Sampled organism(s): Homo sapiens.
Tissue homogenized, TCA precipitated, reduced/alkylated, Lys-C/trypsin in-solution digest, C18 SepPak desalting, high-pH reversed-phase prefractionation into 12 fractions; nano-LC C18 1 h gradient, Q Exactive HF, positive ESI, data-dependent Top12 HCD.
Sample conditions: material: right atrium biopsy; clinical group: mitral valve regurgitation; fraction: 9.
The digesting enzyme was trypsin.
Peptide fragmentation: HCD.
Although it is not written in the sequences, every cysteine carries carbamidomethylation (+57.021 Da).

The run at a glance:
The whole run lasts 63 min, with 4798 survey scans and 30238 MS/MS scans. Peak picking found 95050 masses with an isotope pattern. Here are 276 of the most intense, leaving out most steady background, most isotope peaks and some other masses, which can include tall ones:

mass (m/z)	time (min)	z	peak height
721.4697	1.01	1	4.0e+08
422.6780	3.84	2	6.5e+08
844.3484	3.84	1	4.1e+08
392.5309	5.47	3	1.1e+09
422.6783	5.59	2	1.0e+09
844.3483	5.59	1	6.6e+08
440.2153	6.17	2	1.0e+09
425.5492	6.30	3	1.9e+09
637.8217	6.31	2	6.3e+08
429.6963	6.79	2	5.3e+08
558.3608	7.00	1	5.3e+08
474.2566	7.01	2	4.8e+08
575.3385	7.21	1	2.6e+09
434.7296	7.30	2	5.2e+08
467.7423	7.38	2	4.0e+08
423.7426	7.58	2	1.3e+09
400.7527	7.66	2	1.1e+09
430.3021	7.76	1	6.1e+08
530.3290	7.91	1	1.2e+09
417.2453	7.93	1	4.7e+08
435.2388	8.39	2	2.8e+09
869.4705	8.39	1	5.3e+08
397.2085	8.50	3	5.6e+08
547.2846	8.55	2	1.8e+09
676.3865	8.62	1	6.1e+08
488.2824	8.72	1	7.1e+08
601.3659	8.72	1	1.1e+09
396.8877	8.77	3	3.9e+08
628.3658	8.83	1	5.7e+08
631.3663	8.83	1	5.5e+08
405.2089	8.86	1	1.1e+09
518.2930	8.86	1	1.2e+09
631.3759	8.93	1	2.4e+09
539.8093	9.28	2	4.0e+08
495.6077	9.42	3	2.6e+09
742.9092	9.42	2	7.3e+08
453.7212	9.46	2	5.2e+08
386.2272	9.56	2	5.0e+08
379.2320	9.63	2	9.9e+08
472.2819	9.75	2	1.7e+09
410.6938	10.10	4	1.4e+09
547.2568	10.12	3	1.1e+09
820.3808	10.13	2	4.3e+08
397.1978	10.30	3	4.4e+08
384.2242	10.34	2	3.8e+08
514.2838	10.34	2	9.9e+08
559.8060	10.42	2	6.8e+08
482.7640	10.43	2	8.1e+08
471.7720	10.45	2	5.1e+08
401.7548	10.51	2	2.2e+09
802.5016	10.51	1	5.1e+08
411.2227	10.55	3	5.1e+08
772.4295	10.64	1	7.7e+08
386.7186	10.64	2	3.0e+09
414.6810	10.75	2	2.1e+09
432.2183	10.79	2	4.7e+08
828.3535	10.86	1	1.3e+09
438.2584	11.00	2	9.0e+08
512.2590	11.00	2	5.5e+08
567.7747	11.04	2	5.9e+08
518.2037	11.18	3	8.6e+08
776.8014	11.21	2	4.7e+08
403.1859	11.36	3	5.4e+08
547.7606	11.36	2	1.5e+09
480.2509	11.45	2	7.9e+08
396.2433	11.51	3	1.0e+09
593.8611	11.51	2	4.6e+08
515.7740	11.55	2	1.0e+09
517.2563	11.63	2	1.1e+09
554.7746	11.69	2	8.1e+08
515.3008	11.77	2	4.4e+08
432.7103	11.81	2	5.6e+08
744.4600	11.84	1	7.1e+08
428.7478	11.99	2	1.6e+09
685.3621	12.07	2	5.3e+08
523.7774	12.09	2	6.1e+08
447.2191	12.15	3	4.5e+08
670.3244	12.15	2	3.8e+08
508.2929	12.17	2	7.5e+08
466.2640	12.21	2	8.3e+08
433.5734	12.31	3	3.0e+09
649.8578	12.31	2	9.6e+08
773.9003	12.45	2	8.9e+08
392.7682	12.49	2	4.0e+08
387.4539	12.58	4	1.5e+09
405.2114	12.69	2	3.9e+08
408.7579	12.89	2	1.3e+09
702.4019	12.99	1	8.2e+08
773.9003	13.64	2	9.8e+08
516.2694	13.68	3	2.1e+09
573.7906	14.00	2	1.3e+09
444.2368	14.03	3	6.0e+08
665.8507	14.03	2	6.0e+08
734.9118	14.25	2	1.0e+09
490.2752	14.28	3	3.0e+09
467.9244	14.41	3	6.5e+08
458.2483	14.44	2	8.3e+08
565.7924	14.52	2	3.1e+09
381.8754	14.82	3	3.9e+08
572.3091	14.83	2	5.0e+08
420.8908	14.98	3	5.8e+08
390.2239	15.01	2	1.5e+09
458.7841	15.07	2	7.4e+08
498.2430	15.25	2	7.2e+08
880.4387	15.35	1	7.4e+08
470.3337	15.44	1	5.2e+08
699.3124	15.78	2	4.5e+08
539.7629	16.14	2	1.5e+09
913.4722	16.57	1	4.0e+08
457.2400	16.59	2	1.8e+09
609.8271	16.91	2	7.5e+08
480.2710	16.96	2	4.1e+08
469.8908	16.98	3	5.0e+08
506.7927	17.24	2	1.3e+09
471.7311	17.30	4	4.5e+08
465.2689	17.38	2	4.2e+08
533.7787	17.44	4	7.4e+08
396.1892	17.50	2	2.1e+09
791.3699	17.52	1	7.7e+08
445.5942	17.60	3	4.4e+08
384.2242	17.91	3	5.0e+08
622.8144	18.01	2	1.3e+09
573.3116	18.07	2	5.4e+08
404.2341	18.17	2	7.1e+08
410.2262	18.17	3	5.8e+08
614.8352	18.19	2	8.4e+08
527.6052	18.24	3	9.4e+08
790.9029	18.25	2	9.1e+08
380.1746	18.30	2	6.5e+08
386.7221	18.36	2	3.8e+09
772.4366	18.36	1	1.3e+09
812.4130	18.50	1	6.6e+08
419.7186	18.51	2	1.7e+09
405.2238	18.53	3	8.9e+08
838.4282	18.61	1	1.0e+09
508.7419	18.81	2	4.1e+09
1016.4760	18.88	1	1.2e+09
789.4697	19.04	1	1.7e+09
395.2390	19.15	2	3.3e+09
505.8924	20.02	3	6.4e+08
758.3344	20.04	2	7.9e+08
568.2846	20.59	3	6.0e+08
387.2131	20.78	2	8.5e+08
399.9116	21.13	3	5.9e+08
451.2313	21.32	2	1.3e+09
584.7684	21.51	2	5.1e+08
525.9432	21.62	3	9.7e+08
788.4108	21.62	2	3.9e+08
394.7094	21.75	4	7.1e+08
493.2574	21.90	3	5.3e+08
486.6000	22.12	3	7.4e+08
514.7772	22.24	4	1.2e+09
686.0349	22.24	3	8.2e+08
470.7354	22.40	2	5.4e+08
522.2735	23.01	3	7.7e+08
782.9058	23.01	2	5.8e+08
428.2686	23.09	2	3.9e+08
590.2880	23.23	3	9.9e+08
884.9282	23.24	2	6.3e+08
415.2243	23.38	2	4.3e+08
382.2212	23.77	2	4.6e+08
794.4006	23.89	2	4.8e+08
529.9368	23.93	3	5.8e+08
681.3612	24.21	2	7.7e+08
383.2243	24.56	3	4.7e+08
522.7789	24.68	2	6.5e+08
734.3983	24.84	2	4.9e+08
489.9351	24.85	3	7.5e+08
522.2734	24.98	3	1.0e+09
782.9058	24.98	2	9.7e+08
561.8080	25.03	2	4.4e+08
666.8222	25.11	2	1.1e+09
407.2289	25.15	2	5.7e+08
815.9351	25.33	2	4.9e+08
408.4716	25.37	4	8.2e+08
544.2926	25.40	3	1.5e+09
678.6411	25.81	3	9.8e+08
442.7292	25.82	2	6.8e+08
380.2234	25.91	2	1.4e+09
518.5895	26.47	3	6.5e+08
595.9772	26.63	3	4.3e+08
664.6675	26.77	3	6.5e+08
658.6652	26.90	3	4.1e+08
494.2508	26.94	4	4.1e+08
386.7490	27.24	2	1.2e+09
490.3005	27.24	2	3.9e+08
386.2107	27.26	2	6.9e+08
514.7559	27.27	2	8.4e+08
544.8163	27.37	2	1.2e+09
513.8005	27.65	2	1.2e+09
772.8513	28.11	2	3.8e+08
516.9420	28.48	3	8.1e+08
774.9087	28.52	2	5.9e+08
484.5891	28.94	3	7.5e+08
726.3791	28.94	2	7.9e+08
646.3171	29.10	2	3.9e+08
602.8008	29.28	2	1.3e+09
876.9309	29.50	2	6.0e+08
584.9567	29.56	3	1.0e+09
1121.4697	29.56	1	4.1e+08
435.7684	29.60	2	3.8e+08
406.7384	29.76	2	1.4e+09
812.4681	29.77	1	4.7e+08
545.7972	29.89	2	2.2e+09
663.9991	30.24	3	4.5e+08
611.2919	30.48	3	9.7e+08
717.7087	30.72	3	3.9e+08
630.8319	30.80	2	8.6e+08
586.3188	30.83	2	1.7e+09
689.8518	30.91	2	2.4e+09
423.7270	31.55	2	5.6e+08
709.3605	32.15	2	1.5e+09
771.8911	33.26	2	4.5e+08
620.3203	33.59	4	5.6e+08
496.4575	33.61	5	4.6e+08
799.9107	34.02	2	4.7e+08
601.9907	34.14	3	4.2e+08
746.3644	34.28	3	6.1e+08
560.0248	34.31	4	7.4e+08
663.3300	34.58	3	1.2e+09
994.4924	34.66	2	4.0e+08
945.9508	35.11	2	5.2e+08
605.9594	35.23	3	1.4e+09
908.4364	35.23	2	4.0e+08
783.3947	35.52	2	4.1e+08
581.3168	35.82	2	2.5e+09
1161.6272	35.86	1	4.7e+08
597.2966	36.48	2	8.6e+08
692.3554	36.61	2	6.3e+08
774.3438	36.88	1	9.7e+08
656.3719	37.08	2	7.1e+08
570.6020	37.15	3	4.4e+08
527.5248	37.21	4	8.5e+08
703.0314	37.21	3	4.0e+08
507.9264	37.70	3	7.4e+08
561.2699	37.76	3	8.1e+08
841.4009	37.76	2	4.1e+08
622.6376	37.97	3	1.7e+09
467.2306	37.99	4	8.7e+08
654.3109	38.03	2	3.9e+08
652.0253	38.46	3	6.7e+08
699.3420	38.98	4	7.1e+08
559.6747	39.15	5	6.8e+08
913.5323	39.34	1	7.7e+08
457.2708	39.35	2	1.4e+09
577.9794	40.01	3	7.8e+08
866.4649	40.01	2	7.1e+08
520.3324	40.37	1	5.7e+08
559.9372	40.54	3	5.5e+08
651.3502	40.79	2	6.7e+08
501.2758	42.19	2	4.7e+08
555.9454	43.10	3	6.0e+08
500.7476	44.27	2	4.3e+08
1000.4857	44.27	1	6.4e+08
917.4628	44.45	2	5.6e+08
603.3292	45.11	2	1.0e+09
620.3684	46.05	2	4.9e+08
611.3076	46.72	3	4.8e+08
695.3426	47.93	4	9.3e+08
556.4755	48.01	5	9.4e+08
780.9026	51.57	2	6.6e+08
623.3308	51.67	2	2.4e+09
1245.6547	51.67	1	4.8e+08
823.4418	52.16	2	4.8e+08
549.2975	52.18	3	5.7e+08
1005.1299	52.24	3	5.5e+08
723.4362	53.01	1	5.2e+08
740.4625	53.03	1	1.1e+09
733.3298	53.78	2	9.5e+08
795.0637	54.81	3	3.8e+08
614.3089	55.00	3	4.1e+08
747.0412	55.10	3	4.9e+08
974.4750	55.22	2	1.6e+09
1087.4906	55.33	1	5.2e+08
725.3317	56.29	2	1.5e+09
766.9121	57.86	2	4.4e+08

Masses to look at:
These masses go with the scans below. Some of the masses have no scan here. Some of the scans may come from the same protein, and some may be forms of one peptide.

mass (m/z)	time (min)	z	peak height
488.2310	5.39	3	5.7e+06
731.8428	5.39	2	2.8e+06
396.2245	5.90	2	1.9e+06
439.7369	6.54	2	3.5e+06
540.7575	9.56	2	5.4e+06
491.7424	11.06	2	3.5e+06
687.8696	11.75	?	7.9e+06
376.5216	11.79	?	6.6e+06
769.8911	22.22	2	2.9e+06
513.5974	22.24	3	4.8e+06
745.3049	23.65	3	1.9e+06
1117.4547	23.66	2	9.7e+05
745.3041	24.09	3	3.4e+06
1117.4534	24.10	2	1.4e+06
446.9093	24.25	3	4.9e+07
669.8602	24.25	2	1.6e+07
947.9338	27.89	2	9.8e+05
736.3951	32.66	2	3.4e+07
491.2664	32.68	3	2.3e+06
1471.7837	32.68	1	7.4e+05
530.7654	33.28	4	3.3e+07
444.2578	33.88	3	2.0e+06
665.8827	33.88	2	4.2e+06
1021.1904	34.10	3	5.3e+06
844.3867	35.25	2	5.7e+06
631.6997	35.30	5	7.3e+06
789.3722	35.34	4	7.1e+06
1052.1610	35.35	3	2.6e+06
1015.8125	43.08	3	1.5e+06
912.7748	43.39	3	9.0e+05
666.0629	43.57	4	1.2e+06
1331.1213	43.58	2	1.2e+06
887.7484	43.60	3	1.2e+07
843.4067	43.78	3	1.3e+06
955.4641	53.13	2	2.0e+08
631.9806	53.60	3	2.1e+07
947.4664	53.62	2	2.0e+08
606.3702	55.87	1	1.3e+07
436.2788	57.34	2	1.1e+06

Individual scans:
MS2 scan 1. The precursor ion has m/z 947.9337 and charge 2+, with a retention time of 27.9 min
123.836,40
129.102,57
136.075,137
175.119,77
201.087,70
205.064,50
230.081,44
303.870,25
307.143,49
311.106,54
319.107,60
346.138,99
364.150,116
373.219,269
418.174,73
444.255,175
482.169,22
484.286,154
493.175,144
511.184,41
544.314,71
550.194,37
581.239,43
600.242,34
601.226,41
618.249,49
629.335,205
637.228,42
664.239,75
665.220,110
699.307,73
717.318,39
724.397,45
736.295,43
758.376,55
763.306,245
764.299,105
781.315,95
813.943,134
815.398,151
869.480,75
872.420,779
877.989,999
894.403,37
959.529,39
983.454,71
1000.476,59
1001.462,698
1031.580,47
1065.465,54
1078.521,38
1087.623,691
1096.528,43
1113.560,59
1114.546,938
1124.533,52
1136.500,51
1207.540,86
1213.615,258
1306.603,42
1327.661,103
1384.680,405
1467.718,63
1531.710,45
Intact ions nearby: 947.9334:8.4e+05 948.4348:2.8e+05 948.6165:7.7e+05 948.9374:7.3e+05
Fragment matches: 175.119 y1; 373.219 y3; 444.255 y4; 629.335 y6; 758.376 y7; 815.398 y8; 872.420 y9; 1001.462 y10; 1114.546 y11; 1213.615 y12; 1327.661 y13; 1384.680 y14; 1531.710 y15; 201.087 b2; 364.150 b3; 511.184 b4; 781.315 b7; 894.403 b8; 983.454 y10-H2O; 1096.528 y11-H2O; 1467.718 y15-CH4SO; 346.138 b3-H2O; 493.175 b4-H2O; 550.194 b5-H2O; 618.249 b6-CH4SO; 664.239 b6-H2O; 665.220 b6-NH3; 717.318 b7-CH4SO; 763.306 b7-H2O; 205.064 internal-M(ox)G; 311.106 internal-YM(ox); 319.107 internal-M(ox)GN; 418.174 internal-M(ox)GNV; 482.169 internal-YM(ox)GN; 136.075 immonium Y
Putative peptide: EAYM(ox)GNVLQ(deam)GGEGQAPTR
Match confidence: 99%
Protein: Acetyl-CoA acetyltransferase, mitochondrial (ACAT1, P24752)

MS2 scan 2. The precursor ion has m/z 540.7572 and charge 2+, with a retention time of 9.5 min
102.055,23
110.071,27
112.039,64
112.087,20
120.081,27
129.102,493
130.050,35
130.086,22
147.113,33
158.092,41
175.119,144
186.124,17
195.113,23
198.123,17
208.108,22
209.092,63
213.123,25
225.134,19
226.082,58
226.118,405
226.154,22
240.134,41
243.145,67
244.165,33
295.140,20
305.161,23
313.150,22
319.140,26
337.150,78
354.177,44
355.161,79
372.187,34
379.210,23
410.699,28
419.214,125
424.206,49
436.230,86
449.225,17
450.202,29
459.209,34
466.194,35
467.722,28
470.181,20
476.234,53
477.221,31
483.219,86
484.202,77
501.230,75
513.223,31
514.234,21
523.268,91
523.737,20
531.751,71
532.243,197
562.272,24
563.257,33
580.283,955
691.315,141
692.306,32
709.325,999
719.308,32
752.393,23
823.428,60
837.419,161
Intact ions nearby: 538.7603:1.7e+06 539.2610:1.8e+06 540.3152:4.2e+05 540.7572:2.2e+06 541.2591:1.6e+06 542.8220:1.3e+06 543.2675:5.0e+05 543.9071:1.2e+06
Fragment matches: 175.119 y1; 379.210 y3; 436.230 y4; 580.283 y6; 709.325 y7; 837.419 y8; 419.214 y8²⁺; 476.234 y9²⁺; 130.050 b1; 372.187 b3; 501.230 b4; 158.092 y1-NH3; 305.161 y2-NH3; 562.272 y6-H2O; 563.257 y6-NH3; 691.315 y7-H2O; 410.699 y8-NH3²⁺; 467.722 y9-NH3²⁺; 226.082 b2-H2O; 354.177 b3-H2O; 483.219 b4-H2O; 484.202 b4-NH3; 102.055 a1; 531.751 precursor-H2O²⁺; 532.243 precursor-NH3²⁺; 243.145 internal-NK; 112.087 immonium R-NH3; 120.081 immonium F
Putative peptide: (ac)-SNKEGSGGFR
Match confidence: 99%
Protein: Translin-associated protein X (TSNAX, Q99598)

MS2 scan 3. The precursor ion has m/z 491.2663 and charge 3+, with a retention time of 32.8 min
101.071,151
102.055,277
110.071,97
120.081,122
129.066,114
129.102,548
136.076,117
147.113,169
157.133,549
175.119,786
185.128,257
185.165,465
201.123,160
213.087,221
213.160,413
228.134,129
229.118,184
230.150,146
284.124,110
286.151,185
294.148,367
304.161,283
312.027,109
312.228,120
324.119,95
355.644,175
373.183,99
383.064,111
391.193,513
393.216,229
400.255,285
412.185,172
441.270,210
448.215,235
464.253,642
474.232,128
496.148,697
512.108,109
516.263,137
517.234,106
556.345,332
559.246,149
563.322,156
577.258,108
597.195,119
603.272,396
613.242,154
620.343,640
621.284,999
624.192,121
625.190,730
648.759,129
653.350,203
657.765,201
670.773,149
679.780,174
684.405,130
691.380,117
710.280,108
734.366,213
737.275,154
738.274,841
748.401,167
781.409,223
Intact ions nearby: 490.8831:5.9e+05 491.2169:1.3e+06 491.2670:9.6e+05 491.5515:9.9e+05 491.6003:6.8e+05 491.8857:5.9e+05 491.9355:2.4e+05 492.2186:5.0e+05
Fragment matches: 147.113 y1; 294.148 y2; 393.216 y3; 464.253 y4; 563.322 y5; 620.343 y6; 691.380 y7; 748.401 y8; 516.263 y11²⁺; 213.160 b2; 312.228 b3; 441.270 b4; 653.350 b6; 781.409 b8; 129.102 y1-H2O; 230.150 y2-CH4SO; 400.255 y4-CH4SO; 556.345 y6-CH4SO; 684.405 y8-CH4SO; 185.165 a2; 228.134 internal-AGV; 284.124 internal-PDA; 412.185 internal-PDAGA; 102.055 immonium E
Putative peptide: VLVEPDAGAGVAVM(ox)K
Match confidence: 99%
Protein: Enoyl-CoA delta isomerase 1, mitochondrial (ECI1, P42126)

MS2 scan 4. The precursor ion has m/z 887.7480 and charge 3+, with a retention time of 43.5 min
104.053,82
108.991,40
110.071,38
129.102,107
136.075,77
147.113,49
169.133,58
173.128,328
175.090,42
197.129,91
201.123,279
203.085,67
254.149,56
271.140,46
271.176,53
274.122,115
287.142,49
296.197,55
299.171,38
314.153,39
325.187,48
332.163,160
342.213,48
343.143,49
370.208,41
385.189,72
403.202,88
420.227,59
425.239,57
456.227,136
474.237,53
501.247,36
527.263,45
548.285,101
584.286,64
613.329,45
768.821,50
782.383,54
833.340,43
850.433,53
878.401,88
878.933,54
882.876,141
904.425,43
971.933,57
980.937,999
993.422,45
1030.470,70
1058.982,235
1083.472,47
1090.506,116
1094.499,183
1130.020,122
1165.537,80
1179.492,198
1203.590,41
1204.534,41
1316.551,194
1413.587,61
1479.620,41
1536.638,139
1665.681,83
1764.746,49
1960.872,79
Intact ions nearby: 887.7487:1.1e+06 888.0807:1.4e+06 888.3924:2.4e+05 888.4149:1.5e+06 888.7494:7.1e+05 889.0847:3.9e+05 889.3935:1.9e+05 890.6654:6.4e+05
Fragment matches: 147.113 y1; 420.227 y3; 548.285 y4; 878.401 y7; 993.422 y8; 1179.492 y10; 1316.551 y11; 1479.620 y12; 1536.638 y13; 768.821 y13²⁺; 1665.681 y14; 833.340 y14²⁺; 1764.746 y15; 882.876 y15²⁺; 1960.872 y17; 980.937 y17²⁺; 1030.470 y18²⁺; 1058.982 y19²⁺; 1094.499 y20²⁺; 1130.020 y21²⁺; 1165.537 y22²⁺; 201.123 b2; 332.163 b3; 403.202 b4; 474.237 b5; 129.102 y1-H2O; 971.933 y17-H2O²⁺; 314.153 b3-H2O; 385.189 b4-H2O; 456.227 b5-H2O; 527.263 b6-H2O; 584.286 b7-H2O; 173.128 a2; 169.133 internal-VP-CO; 175.090 internal-MA-CO; 197.129 internal-VP; 203.085 internal-MA; 254.149 internal-GVP; 271.140 internal-AAAG; 274.122 internal-CL; 296.197 internal-VPV; 299.171 internal-AAGV; 325.187 internal-AGVP; 425.239 internal-PVVE; 104.053 immonium M; 110.071 immonium H; 136.075 immonium Y
Putative peptide: SIMAAAGVPVVEGYHGEDQSDQCLK
Match confidence: 99%
Protein: Methylcrotonoyl-CoA carboxylase subunit alpha, mitochondrial (MCCC1, Q96RQ3)

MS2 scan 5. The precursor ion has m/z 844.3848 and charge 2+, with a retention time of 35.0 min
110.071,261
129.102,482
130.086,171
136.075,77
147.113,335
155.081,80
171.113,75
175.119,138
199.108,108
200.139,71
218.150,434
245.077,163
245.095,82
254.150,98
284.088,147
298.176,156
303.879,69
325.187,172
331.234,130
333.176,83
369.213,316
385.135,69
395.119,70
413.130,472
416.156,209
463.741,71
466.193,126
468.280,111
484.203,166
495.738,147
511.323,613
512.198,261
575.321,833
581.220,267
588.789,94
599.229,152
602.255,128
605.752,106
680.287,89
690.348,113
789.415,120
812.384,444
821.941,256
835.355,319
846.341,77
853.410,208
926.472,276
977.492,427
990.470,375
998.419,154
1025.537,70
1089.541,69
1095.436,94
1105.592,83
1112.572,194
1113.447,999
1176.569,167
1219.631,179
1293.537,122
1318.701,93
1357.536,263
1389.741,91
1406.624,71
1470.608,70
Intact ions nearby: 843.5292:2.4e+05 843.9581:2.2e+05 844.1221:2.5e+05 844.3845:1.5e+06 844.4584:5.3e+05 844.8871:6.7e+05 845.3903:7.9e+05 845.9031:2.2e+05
Fragment matches: 147.113 y1; 218.150 y2; 331.234 y3; 575.321 y5; 690.348 y6; 853.410 y7; 990.470 y8; 495.738 y8²⁺; 1089.541 y9; 1176.569 y10; 588.789 y10²⁺; 284.088 b3; 413.130 b4; 512.198 b5; 599.229 b6; 835.355 b8; 998.419 b9; 1113.447 b10; 605.752 b11²⁺; 1357.536 b12; 1470.608 b13; 129.102 y1-H2O; 130.086 y1-NH3; 200.139 y2-H2O; 511.323 y5-CH4SO; 789.415 y7-CH4SO; 926.472 y8-CH4SO; 463.741 y8-CH4SO²⁺; 1025.537 y9-CH4SO; 1112.572 y10-CH4SO; 395.119 b4-H2O; 581.220 b6-H2O; 680.287 b7-H2O; 1095.436 b10-H2O; 1293.537 b12-CH4SO; 1406.624 b13-CH4SO; 385.135 a4; 484.203 a5; 812.384 precursor-CH4SO²⁺; 245.077 internal-DE; 245.095 internal-PM(ox); 416.156 internal-HYD; 110.071 immonium H; 136.075 immonium Y
Putative peptide: (pyro)-QGDEVSVHYDPM(ox)IAK
Match confidence: 99%
Protein: Methylcrotonoyl-CoA carboxylase subunit alpha, mitochondrial (MCCC1, Q96RQ3)

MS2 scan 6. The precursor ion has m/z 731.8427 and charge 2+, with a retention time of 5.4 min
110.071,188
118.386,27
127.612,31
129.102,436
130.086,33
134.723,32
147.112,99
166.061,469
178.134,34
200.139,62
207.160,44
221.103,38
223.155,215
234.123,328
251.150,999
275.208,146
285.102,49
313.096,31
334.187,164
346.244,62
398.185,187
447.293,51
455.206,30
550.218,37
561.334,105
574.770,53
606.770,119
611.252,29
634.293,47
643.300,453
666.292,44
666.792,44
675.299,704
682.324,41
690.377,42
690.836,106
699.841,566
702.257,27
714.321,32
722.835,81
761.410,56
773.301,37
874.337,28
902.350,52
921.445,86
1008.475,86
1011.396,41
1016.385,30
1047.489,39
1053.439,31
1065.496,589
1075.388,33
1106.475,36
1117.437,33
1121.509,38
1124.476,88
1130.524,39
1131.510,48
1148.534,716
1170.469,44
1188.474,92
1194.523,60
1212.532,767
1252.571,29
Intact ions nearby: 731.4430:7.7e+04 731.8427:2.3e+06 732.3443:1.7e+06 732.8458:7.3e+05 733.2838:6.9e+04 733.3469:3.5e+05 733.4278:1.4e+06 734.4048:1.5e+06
Fragment matches: 147.112 y1; 275.208 y2; 346.244 y3; 447.293 y4; 561.334 y5; 690.377 y6; 761.410 y7; 921.445 y8; 1008.475 y9; 1065.496 y10; 1212.532 y11; 606.770 y11²⁺; 675.299 y12²⁺; 251.150 b2; 398.185 b3; 455.206 b4; 773.301 b7; 902.350 b8; 1016.385 b9; 1117.437 b10; 1188.474 b11; 129.102 y1-H2O; 130.086 y1-NH3; 1047.489 y10-H2O; 1148.534 y11-CH4SO; 1194.523 y11-H2O; 574.770 y11-CH4SO²⁺; 643.300 y12-CH4SO²⁺; 666.292 y12-H2O²⁺; 666.792 y12-NH3²⁺; 334.187 b3-CH4SO; 1053.439 b10-CH4SO; 550.218 b10-H2O²⁺; 1124.476 b11-CH4SO; 1170.469 b11-H2O; 1252.571 b12-CH4SO; 223.155 a2; 699.841 precursor-CH4SO²⁺; 722.835 precursor-H2O²⁺; 200.139 internal-AK; 285.102 internal-HM(ox); 110.071 immonium H
Putative peptide: IHM(ox)GSCAENTAKK
Match confidence: 99%
Protein: Acetyl-CoA acetyltransferase, mitochondrial (ACAT1, P24752)

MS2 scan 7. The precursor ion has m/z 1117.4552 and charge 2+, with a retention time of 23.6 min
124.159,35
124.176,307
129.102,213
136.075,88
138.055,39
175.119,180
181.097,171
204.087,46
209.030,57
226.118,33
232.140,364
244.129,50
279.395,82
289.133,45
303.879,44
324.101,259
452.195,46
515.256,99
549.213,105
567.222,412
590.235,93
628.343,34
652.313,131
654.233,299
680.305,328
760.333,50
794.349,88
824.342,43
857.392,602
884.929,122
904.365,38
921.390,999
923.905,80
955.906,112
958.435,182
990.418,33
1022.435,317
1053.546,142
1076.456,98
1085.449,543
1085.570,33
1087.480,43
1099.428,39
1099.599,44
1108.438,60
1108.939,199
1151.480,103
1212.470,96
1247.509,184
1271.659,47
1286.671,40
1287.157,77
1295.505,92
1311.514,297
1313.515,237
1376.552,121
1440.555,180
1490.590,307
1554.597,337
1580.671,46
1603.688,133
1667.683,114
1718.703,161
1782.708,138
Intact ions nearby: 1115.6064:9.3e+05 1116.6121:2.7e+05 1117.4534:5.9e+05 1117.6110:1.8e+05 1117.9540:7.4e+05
Fragment matches: 175.119 y1; 232.140 y2; 654.233 y5; 824.342 y7; 921.390 y8; 1022.435 y9; 1151.480 y10; 1311.514 y11; 1440.555 y12; 1554.597 y13; 1667.683 y14; 1782.708 y15; 955.906 y16²⁺; 324.101 b2; 452.195 b3; 567.222 b4; 680.305 b5; 794.349 b6; 1212.470 b9; 1313.515 b10; 1580.671 b13; 590.235 y5-CH4SO; 857.392 y8-CH4SO; 904.365 y8-NH3; 958.435 y9-CH4SO; 1087.480 y10-CH4SO; 1247.509 y11-CH4SO; 1376.552 y12-CH4SO; 1490.590 y13-CH4SO; 1603.688 y14-CH4SO; 1718.703 y15-CH4SO; 923.905 y16-CH4SO²⁺; 549.213 b4-H2O; 1295.505 b10-H2O; 652.313 a5; 1085.449 precursor-CH4SO²⁺; 1108.438 precursor-H2O²⁺; 1108.939 precursor-NH3²⁺; 244.129 internal-KD; 289.133 internal-CK; 136.075 immonium Y
Putative peptide: YCKDINECETPGICM(ox)N(deam)GR
Match confidence: 99%
Protein: Fibrillin-1 (FBN1, P35555)

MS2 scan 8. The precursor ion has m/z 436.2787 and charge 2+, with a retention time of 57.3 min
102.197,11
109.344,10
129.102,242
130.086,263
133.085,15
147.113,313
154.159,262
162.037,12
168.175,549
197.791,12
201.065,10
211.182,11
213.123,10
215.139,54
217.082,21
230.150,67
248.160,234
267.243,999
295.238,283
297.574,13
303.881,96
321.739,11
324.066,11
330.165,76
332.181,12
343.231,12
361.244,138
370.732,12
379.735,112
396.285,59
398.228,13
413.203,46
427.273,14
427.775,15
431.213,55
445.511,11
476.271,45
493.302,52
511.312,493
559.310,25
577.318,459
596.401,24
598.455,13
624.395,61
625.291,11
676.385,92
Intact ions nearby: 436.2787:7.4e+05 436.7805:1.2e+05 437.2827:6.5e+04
Fragment matches: 147.113 y1; 248.160 y2; 361.244 y3; 511.312 b4; 624.395 b5; 129.102 y1-H2O; 130.086 y1-NH3; 230.150 y2-H2O; 343.231 y3-H2O; 493.302 b4-H2O; 596.401 a5; 427.273 precursor-H2O²⁺; 427.775 precursor-H2O²⁺ iso1
Putative peptide: RPRTITK
Match confidence: 30%
Protein: NBAS subunit of NRZ tethering complex (NBAS, A2RRP1), if the peptide is right

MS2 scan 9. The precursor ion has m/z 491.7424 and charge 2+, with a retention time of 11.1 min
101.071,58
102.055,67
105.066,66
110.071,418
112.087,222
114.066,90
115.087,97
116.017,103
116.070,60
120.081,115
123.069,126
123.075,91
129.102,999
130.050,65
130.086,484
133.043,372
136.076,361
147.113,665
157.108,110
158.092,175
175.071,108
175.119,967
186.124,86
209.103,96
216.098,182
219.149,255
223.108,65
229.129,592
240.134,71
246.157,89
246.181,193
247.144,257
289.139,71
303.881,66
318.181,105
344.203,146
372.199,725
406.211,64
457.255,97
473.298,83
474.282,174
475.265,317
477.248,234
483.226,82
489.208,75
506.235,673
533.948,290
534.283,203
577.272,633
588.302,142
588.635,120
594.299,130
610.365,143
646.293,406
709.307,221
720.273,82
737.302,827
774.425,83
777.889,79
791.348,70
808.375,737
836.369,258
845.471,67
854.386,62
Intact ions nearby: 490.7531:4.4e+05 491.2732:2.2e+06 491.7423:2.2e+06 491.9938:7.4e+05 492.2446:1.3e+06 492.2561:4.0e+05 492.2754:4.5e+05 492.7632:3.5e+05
Fragment matches: 147.113 y1; 246.181 y2; 406.211 y3; 477.248 y4; 506.235 b4; 577.272 b5; 289.139 b5²⁺; 737.302 b6; 836.369 b7; 129.102 y1-H2O; 130.086 y1-NH3; 489.208 b4-NH3; 720.273 b6-NH3; 709.307 a6; 808.375 a7; 483.226 precursor-NH3²⁺; 112.087 immonium R-NH3; 120.081 immonium F; 133.043 immonium C(cam)
Putative peptide: RSFDACVK
Match confidence: 99%
Protein: Solute carrier family 12 member 7 (SLC12A7, Q9Y666)

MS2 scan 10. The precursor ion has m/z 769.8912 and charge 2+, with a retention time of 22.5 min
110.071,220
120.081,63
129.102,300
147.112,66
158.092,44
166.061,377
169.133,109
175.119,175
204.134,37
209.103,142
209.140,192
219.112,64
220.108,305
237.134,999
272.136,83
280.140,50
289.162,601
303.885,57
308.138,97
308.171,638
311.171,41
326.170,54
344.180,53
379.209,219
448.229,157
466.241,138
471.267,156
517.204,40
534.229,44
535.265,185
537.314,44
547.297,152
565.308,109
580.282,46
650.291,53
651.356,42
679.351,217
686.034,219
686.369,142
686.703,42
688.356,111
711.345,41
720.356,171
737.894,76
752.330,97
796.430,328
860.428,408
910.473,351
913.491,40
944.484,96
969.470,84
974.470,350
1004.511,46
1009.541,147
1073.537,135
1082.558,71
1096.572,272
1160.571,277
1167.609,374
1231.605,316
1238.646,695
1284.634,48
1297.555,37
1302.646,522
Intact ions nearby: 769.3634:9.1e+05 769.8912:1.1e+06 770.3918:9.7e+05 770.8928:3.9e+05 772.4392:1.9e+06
Fragment matches: 175.119 y1; 535.265 y4; 650.291 y5; 860.428 y7; 974.470 y8; 1073.537 y9; 1160.571 y10; 1231.605 y11; 1302.646 y12; 720.356 y13²⁺; 237.134 b2; 308.171 b3; 379.209 b4; 466.241 b5; 565.308 b6; 679.351 b7; 1004.511 b10; 158.092 y1-NH3; 471.267 y4-CH4SO; 796.430 y7-CH4SO; 910.473 y8-CH4SO; 1009.541 y9-CH4SO; 1096.572 y10-CH4SO; 1167.609 y11-CH4SO; 1238.646 y12-CH4SO; 1284.634 y12-H2O; 688.356 y13-CH4SO²⁺; 711.345 y13-H2O²⁺; 448.229 b5-H2O; 547.297 b6-H2O; 209.140 a2; 537.314 a6; 651.356 a7; 737.894 precursor-CH4SO²⁺; 209.103 internal-HA; 280.140 internal-HAA; 311.171 internal-VNP; 326.170 internal-PID; 110.071 immonium H
Putative peptide: VHAASVNPIDVNM(ox)R
Match confidence: 98%
Protein: NAD(P)H oxidoreductase RTN4IP1, mitochondrial (RTN4IP1, Q8WWV3)

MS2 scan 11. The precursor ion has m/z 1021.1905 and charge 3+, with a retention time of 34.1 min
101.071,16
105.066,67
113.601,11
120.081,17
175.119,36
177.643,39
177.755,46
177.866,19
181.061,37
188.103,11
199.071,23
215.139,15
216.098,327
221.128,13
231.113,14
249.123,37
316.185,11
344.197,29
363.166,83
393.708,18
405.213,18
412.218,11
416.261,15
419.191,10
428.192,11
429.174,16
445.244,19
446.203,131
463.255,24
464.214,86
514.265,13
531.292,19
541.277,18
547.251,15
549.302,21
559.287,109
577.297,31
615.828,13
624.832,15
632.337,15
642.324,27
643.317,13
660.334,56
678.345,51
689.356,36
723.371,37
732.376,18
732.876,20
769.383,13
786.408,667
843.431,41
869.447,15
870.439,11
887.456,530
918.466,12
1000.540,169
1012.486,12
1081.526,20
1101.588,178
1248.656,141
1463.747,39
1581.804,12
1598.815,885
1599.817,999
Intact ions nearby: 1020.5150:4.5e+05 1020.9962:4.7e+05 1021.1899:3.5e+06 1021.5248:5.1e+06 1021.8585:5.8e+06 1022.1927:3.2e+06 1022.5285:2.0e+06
Fragment matches: none made
Putative peptide: none found

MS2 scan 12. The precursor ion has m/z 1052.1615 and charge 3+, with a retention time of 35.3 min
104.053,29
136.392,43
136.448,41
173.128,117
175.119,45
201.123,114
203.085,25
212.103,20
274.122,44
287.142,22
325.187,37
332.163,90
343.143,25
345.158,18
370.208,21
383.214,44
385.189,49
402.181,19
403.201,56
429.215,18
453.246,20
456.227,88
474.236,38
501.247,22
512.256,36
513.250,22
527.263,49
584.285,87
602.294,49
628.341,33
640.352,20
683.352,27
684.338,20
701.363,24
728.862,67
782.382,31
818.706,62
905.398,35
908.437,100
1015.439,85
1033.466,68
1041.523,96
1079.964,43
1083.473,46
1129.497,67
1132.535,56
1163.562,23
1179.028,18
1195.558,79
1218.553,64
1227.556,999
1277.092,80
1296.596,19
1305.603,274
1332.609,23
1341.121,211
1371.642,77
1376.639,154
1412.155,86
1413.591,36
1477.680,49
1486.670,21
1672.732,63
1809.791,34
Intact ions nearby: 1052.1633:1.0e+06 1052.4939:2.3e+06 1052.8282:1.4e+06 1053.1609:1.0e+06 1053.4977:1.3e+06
Compared with scan 4, this peptide measures about 493.24 Da heavier. Shared peaks include that scan's b2, b3, b4 and b5. Moved by the same mass: scan 4's y1 to 640.352 (y5 here), y4 to 1041.523 (y8 here), y7 to 1371.642 (y11 here), y8 to 1486.670 (y12 here), y10 to 1672.732 (y14 here).
Fragment matches: 175.119 y1; 383.214 y3; 512.256 y4; 640.352 y5; 1041.523 y8; 1371.642 y11; 1486.670 y12; 1672.732 y14; 1809.791 y15; 905.398 y15²⁺; 1015.439 y17²⁺; 1079.964 y18²⁺; 1129.497 y19²⁺; 1179.028 y20²⁺; 1227.556 y21²⁺; 1277.092 y22²⁺; 1305.603 y23²⁺; 1341.121 y24²⁺; 1376.639 y25²⁺; 1412.155 y26²⁺; 1477.680 y27²⁺; 201.123 b2; 332.163 b3; 403.201 b4; 474.236 b5; 602.294 b7; 701.363 b8; 1218.553 y21-H2O²⁺; 1296.596 y23-H2O²⁺; 1332.609 y24-NH3²⁺; 385.189 b4-H2O; 456.227 b5-H2O; 527.263 b6-H2O; 584.285 b7-H2O; 683.352 b8-H2O; 173.128 a2; 203.085 internal-MA; 274.122 internal-CL; 325.187 internal-AGVP; 345.158 internal-MAAA; 402.181 internal-QCL; 104.053 immonium M
Putative peptide: SIMAAAGVPVVEGYHGEDQSDQCLKEHAR
Match confidence: 99%
Protein: Methylcrotonoyl-CoA carboxylase subunit alpha, mitochondrial (MCCC1, Q96RQ3)

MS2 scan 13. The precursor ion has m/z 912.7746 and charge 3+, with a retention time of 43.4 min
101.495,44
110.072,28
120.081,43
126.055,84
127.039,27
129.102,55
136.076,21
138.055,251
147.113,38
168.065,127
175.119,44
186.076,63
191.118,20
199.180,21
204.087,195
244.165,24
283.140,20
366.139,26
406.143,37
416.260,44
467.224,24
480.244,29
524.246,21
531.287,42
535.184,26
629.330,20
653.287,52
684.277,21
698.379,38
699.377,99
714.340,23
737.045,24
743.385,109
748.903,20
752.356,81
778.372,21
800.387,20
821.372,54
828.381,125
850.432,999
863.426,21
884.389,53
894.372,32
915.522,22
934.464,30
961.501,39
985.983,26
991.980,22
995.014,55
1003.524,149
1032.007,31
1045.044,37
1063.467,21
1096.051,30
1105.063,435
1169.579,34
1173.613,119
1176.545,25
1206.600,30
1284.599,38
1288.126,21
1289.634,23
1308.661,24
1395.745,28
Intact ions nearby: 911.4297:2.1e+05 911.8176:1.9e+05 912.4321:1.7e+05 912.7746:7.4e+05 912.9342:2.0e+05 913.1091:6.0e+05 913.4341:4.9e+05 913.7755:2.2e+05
Fragment matches: none made
Putative peptide: not identified

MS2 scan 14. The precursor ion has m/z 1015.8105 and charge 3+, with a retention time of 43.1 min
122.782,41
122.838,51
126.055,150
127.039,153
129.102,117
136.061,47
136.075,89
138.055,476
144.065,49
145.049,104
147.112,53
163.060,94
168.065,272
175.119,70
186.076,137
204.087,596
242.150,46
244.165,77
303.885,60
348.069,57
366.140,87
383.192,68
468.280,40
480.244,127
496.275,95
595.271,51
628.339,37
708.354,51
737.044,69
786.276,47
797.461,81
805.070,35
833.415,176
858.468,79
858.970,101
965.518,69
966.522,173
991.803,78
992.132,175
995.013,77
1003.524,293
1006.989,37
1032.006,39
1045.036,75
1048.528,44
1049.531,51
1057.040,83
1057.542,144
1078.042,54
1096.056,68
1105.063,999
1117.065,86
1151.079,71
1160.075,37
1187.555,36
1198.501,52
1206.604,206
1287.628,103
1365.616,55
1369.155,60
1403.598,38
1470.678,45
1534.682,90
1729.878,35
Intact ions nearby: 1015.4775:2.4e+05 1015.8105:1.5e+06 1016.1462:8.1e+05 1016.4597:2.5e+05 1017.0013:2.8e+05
Fragment matches: 147.112 y1; 480.244 y4; 595.271 y5; 708.354 y6; 129.102 y1-H2O; 138.055 oxonium HexNAc fragment; 144.065 oxonium HexNAc fragment; 168.065 oxonium HexNAc-2H2O; 186.076 oxonium HexNAc-H2O; 204.087 oxonium HexNAc; 366.140 oxonium HexHexNAc; 737.044 Y1³⁺; 1003.524 Y0²⁺; 1105.063 Y1²⁺; 1206.604 Y2²⁺; 1287.628 Y3²⁺
Putative peptide: LIDNN(HexNAc2Hex3Fuc1)KTEKEILDAFDK with an M+1 precursor
Match confidence: 90%
Protein: Prosaposin (PSAP, P07602)

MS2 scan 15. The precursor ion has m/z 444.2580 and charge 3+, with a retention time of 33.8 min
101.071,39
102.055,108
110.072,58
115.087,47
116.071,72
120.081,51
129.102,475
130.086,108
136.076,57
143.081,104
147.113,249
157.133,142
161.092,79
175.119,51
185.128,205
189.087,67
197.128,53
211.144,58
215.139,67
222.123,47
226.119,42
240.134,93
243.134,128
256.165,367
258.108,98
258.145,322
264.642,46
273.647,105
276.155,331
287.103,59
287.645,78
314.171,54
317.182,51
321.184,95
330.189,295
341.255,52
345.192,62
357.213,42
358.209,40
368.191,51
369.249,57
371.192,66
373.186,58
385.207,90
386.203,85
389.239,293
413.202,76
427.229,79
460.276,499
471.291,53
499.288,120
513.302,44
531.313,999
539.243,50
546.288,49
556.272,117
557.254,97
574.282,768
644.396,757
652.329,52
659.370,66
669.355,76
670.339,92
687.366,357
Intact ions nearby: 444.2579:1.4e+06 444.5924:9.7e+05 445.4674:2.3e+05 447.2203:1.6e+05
Fragment matches: 147.113 y1; 276.155 y2; 389.239 y3; 460.276 y4; 531.313 y5; 644.396 y6; 189.087 b2; 317.182 b3; 574.282 b5; 287.645 b5²⁺; 687.366 b6; 129.102 y1-H2O; 130.086 y1-NH3; 258.145 y2-H2O; 513.302 y5-H2O; 427.229 b4-H2O; 556.272 b5-H2O; 557.254 b5-NH3; 669.355 b6-H2O; 670.339 b6-NH3; 161.092 a2; 546.288 a5; 659.370 a6; 115.087 internal-AA-CO; 143.081 internal-AA; 157.133 internal-LA-CO; 185.128 internal-LA; 215.139 internal-EI-CO; 243.134 internal-EI; 256.165 internal-LAA; 258.108 internal-QE; 314.171 internal-ALE; 358.209 internal-TKQ; 368.191 internal-KQE-H2O; 369.249 internal-ILAA; 371.192 internal-QEI; 385.207 internal-AALE; 386.203 internal-KQE; 499.288 internal-KQEI; 101.071 immonium Q; 102.055 immonium E
Putative peptide: STKQEILAALEK
Match confidence: 99%
Protein: Prosaposin (PSAP, P07602)

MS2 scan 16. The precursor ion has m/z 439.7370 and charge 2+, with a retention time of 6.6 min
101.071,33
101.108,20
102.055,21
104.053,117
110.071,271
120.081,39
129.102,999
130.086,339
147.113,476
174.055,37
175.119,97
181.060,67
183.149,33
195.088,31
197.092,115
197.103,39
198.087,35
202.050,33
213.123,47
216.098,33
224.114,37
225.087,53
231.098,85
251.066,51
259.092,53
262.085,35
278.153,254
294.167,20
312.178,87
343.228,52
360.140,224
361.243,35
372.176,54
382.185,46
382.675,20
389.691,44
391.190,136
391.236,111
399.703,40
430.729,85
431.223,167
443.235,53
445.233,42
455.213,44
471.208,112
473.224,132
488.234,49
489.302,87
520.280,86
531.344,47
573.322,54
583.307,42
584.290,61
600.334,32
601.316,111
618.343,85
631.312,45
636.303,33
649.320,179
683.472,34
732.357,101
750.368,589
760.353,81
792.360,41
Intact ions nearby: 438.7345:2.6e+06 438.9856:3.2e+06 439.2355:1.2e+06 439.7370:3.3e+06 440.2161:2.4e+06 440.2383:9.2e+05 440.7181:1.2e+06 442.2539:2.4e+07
Fragment matches: 147.113 y1; 278.153 y2; 391.236 y3; 520.280 y4; 649.320 y5; 750.368 y6; 488.234 b4; 601.316 b5; 732.357 b6; 129.102 y1-H2O; 130.086 y1-NH3; 631.312 y5-H2O; 213.123 b2-NH3; 471.208 b4-NH3; 583.307 b5-H2O; 584.290 b5-NH3; 101.108 a1; 573.322 a5; 430.729 precursor-H2O²⁺; 431.223 precursor-NH3²⁺; 231.098 internal-TE; 259.092 internal-EE; 360.140 internal-TEE; 372.176 internal-EEI; 473.224 internal-TEEI; 102.055 immonium E; 104.053 immonium M
Putative peptide: KTEEIMK
Match confidence: 99%
Protein: Acyl-coenzyme A diphosphatase NUDT19 (NUDT19, A8MXV4)

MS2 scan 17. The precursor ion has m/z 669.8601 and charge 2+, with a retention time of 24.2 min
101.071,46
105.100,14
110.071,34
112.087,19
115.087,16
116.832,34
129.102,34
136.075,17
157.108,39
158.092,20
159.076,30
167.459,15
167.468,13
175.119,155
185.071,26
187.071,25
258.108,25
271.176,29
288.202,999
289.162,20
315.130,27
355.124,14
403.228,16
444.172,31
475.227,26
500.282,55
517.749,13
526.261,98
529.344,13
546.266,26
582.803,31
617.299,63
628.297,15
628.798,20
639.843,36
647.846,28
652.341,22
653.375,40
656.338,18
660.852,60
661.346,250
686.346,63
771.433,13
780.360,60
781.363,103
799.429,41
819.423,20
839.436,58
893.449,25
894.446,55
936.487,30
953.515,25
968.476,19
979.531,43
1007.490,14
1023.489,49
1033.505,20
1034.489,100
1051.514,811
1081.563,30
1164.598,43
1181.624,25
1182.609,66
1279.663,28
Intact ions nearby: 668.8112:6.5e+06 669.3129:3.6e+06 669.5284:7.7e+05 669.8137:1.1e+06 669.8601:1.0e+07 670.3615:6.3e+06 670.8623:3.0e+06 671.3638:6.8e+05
Fragment matches: 175.119 y1; 288.202 y2; 403.228 y3; 653.375 y5; 839.436 y7; 968.476 y8; 1081.563 y9; 1182.609 y10; 500.282 b4; 686.346 b6; 799.429 b7; 936.487 b8; 1051.514 b9; 526.261 b9²⁺; 1164.598 b10; 582.803 b10²⁺; 157.108 y1-H2O; 158.092 y1-NH3; 271.176 y2-NH3; 1033.505 b9-H2O; 1034.489 b9-NH3; 517.749 b9-NH3²⁺; 771.433 a7; 660.852 precursor-H2O²⁺; 661.346 precursor-NH3²⁺; 110.071 immonium H; 112.087 immonium R-NH3
Putative peptide: RTLEGELHDLR
Match confidence: 99%
Protein: Prelamin-A/C (LMNA, P02545)
Looks chimeric with: DAQELYAAGENR, 2+, precursor 668.81. Ions: 187.071 b2; 289.162 y2; 315.130 b3; 444.172 b4; 475.227 y4; 546.266 y5; 617.299 y6; 780.360 y7; 893.449 y8

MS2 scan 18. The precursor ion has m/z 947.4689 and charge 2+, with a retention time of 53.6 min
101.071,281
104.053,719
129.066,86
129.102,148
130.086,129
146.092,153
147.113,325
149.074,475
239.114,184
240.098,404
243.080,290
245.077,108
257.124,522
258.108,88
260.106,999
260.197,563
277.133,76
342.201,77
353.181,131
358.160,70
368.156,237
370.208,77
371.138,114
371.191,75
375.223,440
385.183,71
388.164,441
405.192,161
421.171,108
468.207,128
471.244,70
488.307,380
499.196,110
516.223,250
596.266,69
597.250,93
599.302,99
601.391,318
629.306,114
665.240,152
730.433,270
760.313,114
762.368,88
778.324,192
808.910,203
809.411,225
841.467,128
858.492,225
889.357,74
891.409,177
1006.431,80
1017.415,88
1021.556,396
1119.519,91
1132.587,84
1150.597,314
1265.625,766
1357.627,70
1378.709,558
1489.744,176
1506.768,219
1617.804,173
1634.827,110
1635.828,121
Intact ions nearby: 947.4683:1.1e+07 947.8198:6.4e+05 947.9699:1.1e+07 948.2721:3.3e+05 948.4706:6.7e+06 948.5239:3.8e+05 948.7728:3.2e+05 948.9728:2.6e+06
Fragment matches: 147.113 y1; 260.197 y2; 375.223 y3; 488.307 y4; 601.391 y5; 730.433 y6; 858.492 y7; 1021.556 y8; 1150.597 y9; 1265.625 y10; 1378.709 y11; 1506.768 y12; 1634.827 y13; 260.106 b2; 388.164 b3; 516.223 b4; 629.306 b5; 129.102 y1-H2O; 130.086 y1-NH3; 841.467 y7-NH3; 1132.587 y9-H2O; 1489.744 y12-NH3; 1617.804 y13-NH3; 808.910 y13-H2O²⁺; 809.411 y13-NH3²⁺; 243.080 b2-NH3; 371.138 b3-NH3; 499.196 b4-NH3; 240.098 internal-QE-H2O; 245.077 internal-DE; 257.124 internal-QQ; 258.108 internal-QE; 342.201 internal-LLD; 353.181 internal-QEL-H2O; 358.160 internal-LDE; 370.208 internal-QQL; 371.191 internal-QEL; 385.183 internal-QQQ; 421.171 internal-EYQ; 471.244 internal-ELLD; 101.071 immonium Q; 104.053 immonium M; 1635.828 y13 iso1
Putative peptide: MQQQLDEYQELLDIK
Match confidence: 99%
Protein: Prelamin-A/C (LMNA, P02545)

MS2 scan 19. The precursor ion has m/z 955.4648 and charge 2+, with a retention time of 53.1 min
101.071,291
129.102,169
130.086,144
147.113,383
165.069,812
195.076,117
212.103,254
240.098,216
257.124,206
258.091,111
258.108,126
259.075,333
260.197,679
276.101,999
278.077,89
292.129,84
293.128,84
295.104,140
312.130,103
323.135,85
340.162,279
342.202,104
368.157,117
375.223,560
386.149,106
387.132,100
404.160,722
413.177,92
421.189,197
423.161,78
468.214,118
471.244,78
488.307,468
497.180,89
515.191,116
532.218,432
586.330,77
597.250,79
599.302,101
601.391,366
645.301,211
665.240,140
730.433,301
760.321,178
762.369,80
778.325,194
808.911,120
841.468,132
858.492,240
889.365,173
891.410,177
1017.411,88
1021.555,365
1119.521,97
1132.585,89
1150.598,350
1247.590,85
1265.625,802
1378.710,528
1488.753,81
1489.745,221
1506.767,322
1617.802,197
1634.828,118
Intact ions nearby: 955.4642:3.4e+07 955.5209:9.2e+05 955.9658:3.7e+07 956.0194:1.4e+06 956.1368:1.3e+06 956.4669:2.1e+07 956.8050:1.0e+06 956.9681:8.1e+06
Against scan 18, the neutral mass is about 15.99 Da heavier. Recurring here: scan 18's y6, y7, y8, y9, y10, y11, y12 and y13. Shifted by that mass: that scan's b2 to 276.101, b3 to 404.160, b4 to 532.218, b5 to 645.301.
Fragment matches: 147.113 y1; 260.197 y2; 375.223 y3; 488.307 y4; 601.391 y5; 730.433 y6; 858.492 y7; 1021.555 y8; 1150.598 y9; 1265.625 y10; 1378.710 y11; 1506.767 y12; 1634.828 y13; 276.101 b2; 404.160 b3; 532.218 b4; 645.301 b5; 760.321 b6; 889.365 b7; 129.102 y1-H2O; 130.086 y1-NH3; 841.468 y7-NH3; 1132.585 y9-H2O; 1488.753 y12-H2O; 1489.745 y12-NH3; 1617.802 y13-NH3; 808.911 y13-H2O²⁺; 212.103 b2-CH4SO; 258.091 b2-H2O; 259.075 b2-NH3; 340.162 b3-CH4SO; 386.149 b3-H2O; 387.132 b3-NH3; 515.191 b4-NH3; 240.098 internal-QE-H2O; 257.124 internal-QQ; 258.108 internal-QE; 292.129 internal-YQ; 342.202 internal-LLD; 471.244 internal-ELLD; 101.071 immonium Q
Putative peptide: M(ox)QQQLDEYQELLDIK
Match confidence: 99%
Protein: Prelamin-A/C (LMNA, P02545)

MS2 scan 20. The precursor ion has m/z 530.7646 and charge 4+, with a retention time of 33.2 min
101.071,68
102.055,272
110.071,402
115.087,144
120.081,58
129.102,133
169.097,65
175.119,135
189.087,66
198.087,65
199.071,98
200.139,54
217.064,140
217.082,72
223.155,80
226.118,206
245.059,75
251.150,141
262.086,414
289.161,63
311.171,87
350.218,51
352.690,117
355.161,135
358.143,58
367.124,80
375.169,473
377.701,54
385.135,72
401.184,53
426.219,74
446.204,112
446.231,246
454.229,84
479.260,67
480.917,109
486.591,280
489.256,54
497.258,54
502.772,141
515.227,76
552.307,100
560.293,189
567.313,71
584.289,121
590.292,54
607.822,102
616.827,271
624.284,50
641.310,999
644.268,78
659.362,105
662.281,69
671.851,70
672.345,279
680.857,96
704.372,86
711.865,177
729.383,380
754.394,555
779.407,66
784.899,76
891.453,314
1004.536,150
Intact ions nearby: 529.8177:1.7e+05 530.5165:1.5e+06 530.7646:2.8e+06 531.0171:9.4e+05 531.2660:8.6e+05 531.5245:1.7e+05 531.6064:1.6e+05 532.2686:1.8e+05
Fragment matches: none made
Putative peptide: not identified

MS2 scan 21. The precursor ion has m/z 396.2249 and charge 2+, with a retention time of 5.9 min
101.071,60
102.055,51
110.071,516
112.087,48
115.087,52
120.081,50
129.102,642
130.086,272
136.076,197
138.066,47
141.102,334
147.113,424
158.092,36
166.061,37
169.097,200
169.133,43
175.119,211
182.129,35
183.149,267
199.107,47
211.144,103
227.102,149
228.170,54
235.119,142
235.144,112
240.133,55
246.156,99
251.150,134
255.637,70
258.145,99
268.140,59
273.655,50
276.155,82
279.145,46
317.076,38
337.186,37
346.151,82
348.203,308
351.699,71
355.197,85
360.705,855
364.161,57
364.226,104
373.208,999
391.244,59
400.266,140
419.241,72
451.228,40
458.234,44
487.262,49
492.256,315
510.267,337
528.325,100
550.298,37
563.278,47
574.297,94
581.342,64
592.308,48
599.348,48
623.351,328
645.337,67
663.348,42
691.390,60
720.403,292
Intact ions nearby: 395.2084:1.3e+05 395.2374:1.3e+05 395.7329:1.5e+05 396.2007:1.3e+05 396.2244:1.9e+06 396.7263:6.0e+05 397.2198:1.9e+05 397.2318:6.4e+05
Fragment matches: 147.113 y1; 276.155 y2; 373.208 y3; 510.267 y4; 255.637 y4²⁺; 623.351 y5; 720.403 y6; 360.705 y6²⁺; 169.097 b2; 419.241 b4; 645.337 b6; 129.102 y1-H2O; 130.086 y1-NH3; 258.145 y2-H2O; 355.197 y3-H2O; 492.256 y4-H2O; 351.699 y6-H2O²⁺; 141.102 a2; 391.244 a4; 183.149 internal-PL-CO; 199.107 internal-PE-CO; 211.144 internal-PL; 227.102 internal-PE; 235.119 internal-HP; 251.150 internal-LH; 346.151 internal-HPE-H2O; 348.203 internal-PLH; 364.161 internal-HPE; 574.297 internal-PLHPE; 102.055 immonium E; 110.071 immonium H
Putative peptide: APLHPEK
Match confidence: 99%
Protein: Mitochondrial disaggregase (CLPB, Q9H078)

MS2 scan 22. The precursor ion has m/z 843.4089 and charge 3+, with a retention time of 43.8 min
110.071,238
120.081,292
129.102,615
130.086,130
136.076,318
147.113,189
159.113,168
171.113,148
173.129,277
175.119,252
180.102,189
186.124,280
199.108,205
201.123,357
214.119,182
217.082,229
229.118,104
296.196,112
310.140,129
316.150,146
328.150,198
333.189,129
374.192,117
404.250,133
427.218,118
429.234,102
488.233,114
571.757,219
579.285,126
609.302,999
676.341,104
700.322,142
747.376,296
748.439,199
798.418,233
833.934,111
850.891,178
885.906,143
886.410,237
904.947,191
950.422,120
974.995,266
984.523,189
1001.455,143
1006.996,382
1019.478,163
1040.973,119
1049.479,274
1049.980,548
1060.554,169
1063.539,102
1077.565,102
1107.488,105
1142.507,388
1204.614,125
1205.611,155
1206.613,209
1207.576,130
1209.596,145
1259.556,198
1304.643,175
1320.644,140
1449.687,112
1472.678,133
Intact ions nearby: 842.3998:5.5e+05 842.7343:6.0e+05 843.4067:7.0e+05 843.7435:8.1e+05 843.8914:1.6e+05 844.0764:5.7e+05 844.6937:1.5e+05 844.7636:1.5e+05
Fragment matches: 175.119 y1; 748.439 y6; 1077.565 y9; 1206.613 y10; 904.947 y16²⁺; 1006.996 y18²⁺; 1063.539 y19²⁺; 217.082 b2; 974.995 y18-CH4SO²⁺; 120.081 immonium F; 136.076 immonium Y
Putative peptide: TDEGLGFNVM(ox)GGKEQNSPIYISR
Match confidence: 90%
Protein: Protein lin-7 homolog A (LIN7A, O14910)

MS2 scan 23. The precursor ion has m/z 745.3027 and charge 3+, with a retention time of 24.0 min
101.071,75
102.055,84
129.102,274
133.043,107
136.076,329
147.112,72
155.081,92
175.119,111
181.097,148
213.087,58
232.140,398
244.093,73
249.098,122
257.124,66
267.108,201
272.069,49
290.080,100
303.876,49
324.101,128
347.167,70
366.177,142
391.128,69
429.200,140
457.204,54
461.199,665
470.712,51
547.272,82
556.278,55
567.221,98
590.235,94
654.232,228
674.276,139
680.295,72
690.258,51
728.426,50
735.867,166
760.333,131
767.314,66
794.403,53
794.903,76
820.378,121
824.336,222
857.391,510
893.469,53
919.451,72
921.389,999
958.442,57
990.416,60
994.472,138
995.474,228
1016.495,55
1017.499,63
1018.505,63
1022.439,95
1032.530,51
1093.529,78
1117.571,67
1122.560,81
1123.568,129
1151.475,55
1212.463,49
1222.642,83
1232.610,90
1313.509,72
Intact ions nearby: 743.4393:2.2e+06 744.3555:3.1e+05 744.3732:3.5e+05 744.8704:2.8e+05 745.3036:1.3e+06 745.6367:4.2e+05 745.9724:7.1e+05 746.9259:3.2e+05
The same neutral mass as scan 7, at another charge and at about the same time. Recurring here: scan 7's b10, y1, y2, y5, y7, y8, y9 and y10.
Fragment matches: 175.119 y1; 232.140 y2; 347.167 y3; 654.232 y5; 767.314 y6; 824.336 y7; 921.389 y8; 461.199 y8²⁺; 1022.439 y9; 1151.475 y10; 324.101 b2; 567.221 b4; 1212.463 b9; 1313.509 b10; 590.235 y5-CH4SO; 857.391 y8-CH4SO; 429.200 y8-CH4SO²⁺; 958.442 y9-CH4SO; 155.081 internal-PG; 244.093 internal-NE; 272.069 internal-EC-H2O; 290.080 internal-EC; 391.128 internal-CET; 690.258 internal-PGICM(ox)N(deam); 102.055 immonium E; 133.043 immonium C(cam); 136.076 immonium Y
Putative peptide: YCKDINECETPGICM(ox)N(deam)GR
Match confidence: 99%
Protein: Fibrillin-1 (FBN1, P35555)

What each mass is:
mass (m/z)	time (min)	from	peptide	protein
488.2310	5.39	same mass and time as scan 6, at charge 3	IHM(ox)GSCAENTAKK	ACAT1
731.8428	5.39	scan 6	IHM(ox)GSCAENTAKK	ACAT1
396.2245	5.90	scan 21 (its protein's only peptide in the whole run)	APLHPEK	CLPB (rests on one peptide)
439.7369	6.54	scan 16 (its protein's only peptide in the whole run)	KTEEIMK	NUDT19 (rests on one peptide)
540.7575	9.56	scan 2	(ac)-SNKEGSGGFR	TSNAX
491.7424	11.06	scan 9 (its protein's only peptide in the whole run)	RSFDACVK	SLC12A7 (rests on one peptide)
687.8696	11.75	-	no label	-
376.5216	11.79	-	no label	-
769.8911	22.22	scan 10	VHAASVNPIDVNM(ox)R	RTN4IP1
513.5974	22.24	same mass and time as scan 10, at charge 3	VHAASVNPIDVNM(ox)R	RTN4IP1
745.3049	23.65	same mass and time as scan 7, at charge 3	YCKDINECETPGICM(ox)N(deam)GR	FBN1
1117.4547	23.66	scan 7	YCKDINECETPGICM(ox)N(deam)GR	FBN1
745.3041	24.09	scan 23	YCKDINECETPGICM(ox)N(deam)GR	FBN1
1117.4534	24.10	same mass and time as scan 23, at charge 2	YCKDINECETPGICM(ox)N(deam)GR	FBN1
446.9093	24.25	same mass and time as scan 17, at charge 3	RTLEGELHDLR	LMNA
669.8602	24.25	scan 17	RTLEGELHDLR	LMNA
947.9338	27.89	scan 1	EAYM(ox)GNVLQ(deam)GGEGQAPTR	ACAT1
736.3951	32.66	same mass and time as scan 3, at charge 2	VLVEPDAGAGVAVM(ox)K	ECI1
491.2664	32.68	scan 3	VLVEPDAGAGVAVM(ox)K	ECI1
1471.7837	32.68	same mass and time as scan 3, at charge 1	VLVEPDAGAGVAVM(ox)K	ECI1
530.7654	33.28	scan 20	no label	-
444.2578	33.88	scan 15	STKQEILAALEK	PSAP
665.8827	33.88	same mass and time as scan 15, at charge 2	STKQEILAALEK	PSAP
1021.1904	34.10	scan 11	no label	-
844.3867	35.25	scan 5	(pyro)-QGDEVSVHYDPM(ox)IAK	MCCC1
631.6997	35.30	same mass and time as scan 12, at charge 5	SIMAAAGVPVVEGYHGEDQSDQCLKEHAR	MCCC1
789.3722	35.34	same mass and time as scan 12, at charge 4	SIMAAAGVPVVEGYHGEDQSDQCLKEHAR	MCCC1
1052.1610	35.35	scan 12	SIMAAAGVPVVEGYHGEDQSDQCLKEHAR	MCCC1
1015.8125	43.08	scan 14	LIDNN(HexNAc2Hex3Fuc1)KTEKEILDAFDK with an M+1 precursor	PSAP
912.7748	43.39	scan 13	no label	-
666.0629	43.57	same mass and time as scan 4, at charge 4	SIMAAAGVPVVEGYHGEDQSDQCLK	MCCC1
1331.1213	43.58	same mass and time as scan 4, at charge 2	SIMAAAGVPVVEGYHGEDQSDQCLK	MCCC1
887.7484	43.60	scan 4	SIMAAAGVPVVEGYHGEDQSDQCLK	MCCC1
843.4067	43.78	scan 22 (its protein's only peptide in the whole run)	TDEGLGFNVM(ox)GGKEQNSPIYISR	LIN7A (rests on one peptide)
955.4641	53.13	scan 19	M(ox)QQQLDEYQELLDIK	LMNA
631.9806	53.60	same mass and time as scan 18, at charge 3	MQQQLDEYQELLDIK	LMNA
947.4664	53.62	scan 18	MQQQLDEYQELLDIK	LMNA
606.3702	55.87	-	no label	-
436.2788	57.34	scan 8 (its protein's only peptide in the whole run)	RPRTITK (only a guess)	NBAS, if the peptide is right (rests on one peptide)

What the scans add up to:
- Scans 1 and 6: 2 peptides of Acetyl-CoA acetyltransferase, mitochondrial (ACAT1, P24752). These scans cover residues 88-105 and 191-203 of its 427 residues.
- Scans 4, 5 and 12: 3 peptides of Methylcrotonoyl-CoA carboxylase subunit alpha, mitochondrial (MCCC1, Q96RQ3). These scans cover residues 168-196 and 422-436 of its 725 residues.
- Scans 14 and 15: 2 peptides of Prosaposin (PSAP, P07602). These scans cover residues 328-344 and 427-438 of its 524 residues.
- Scans 17, 18 and 19: 2 peptides of Prelamin-A/C (LMNA, P02545). These scans cover residues 156-166 and 352-366 of its 664 residues.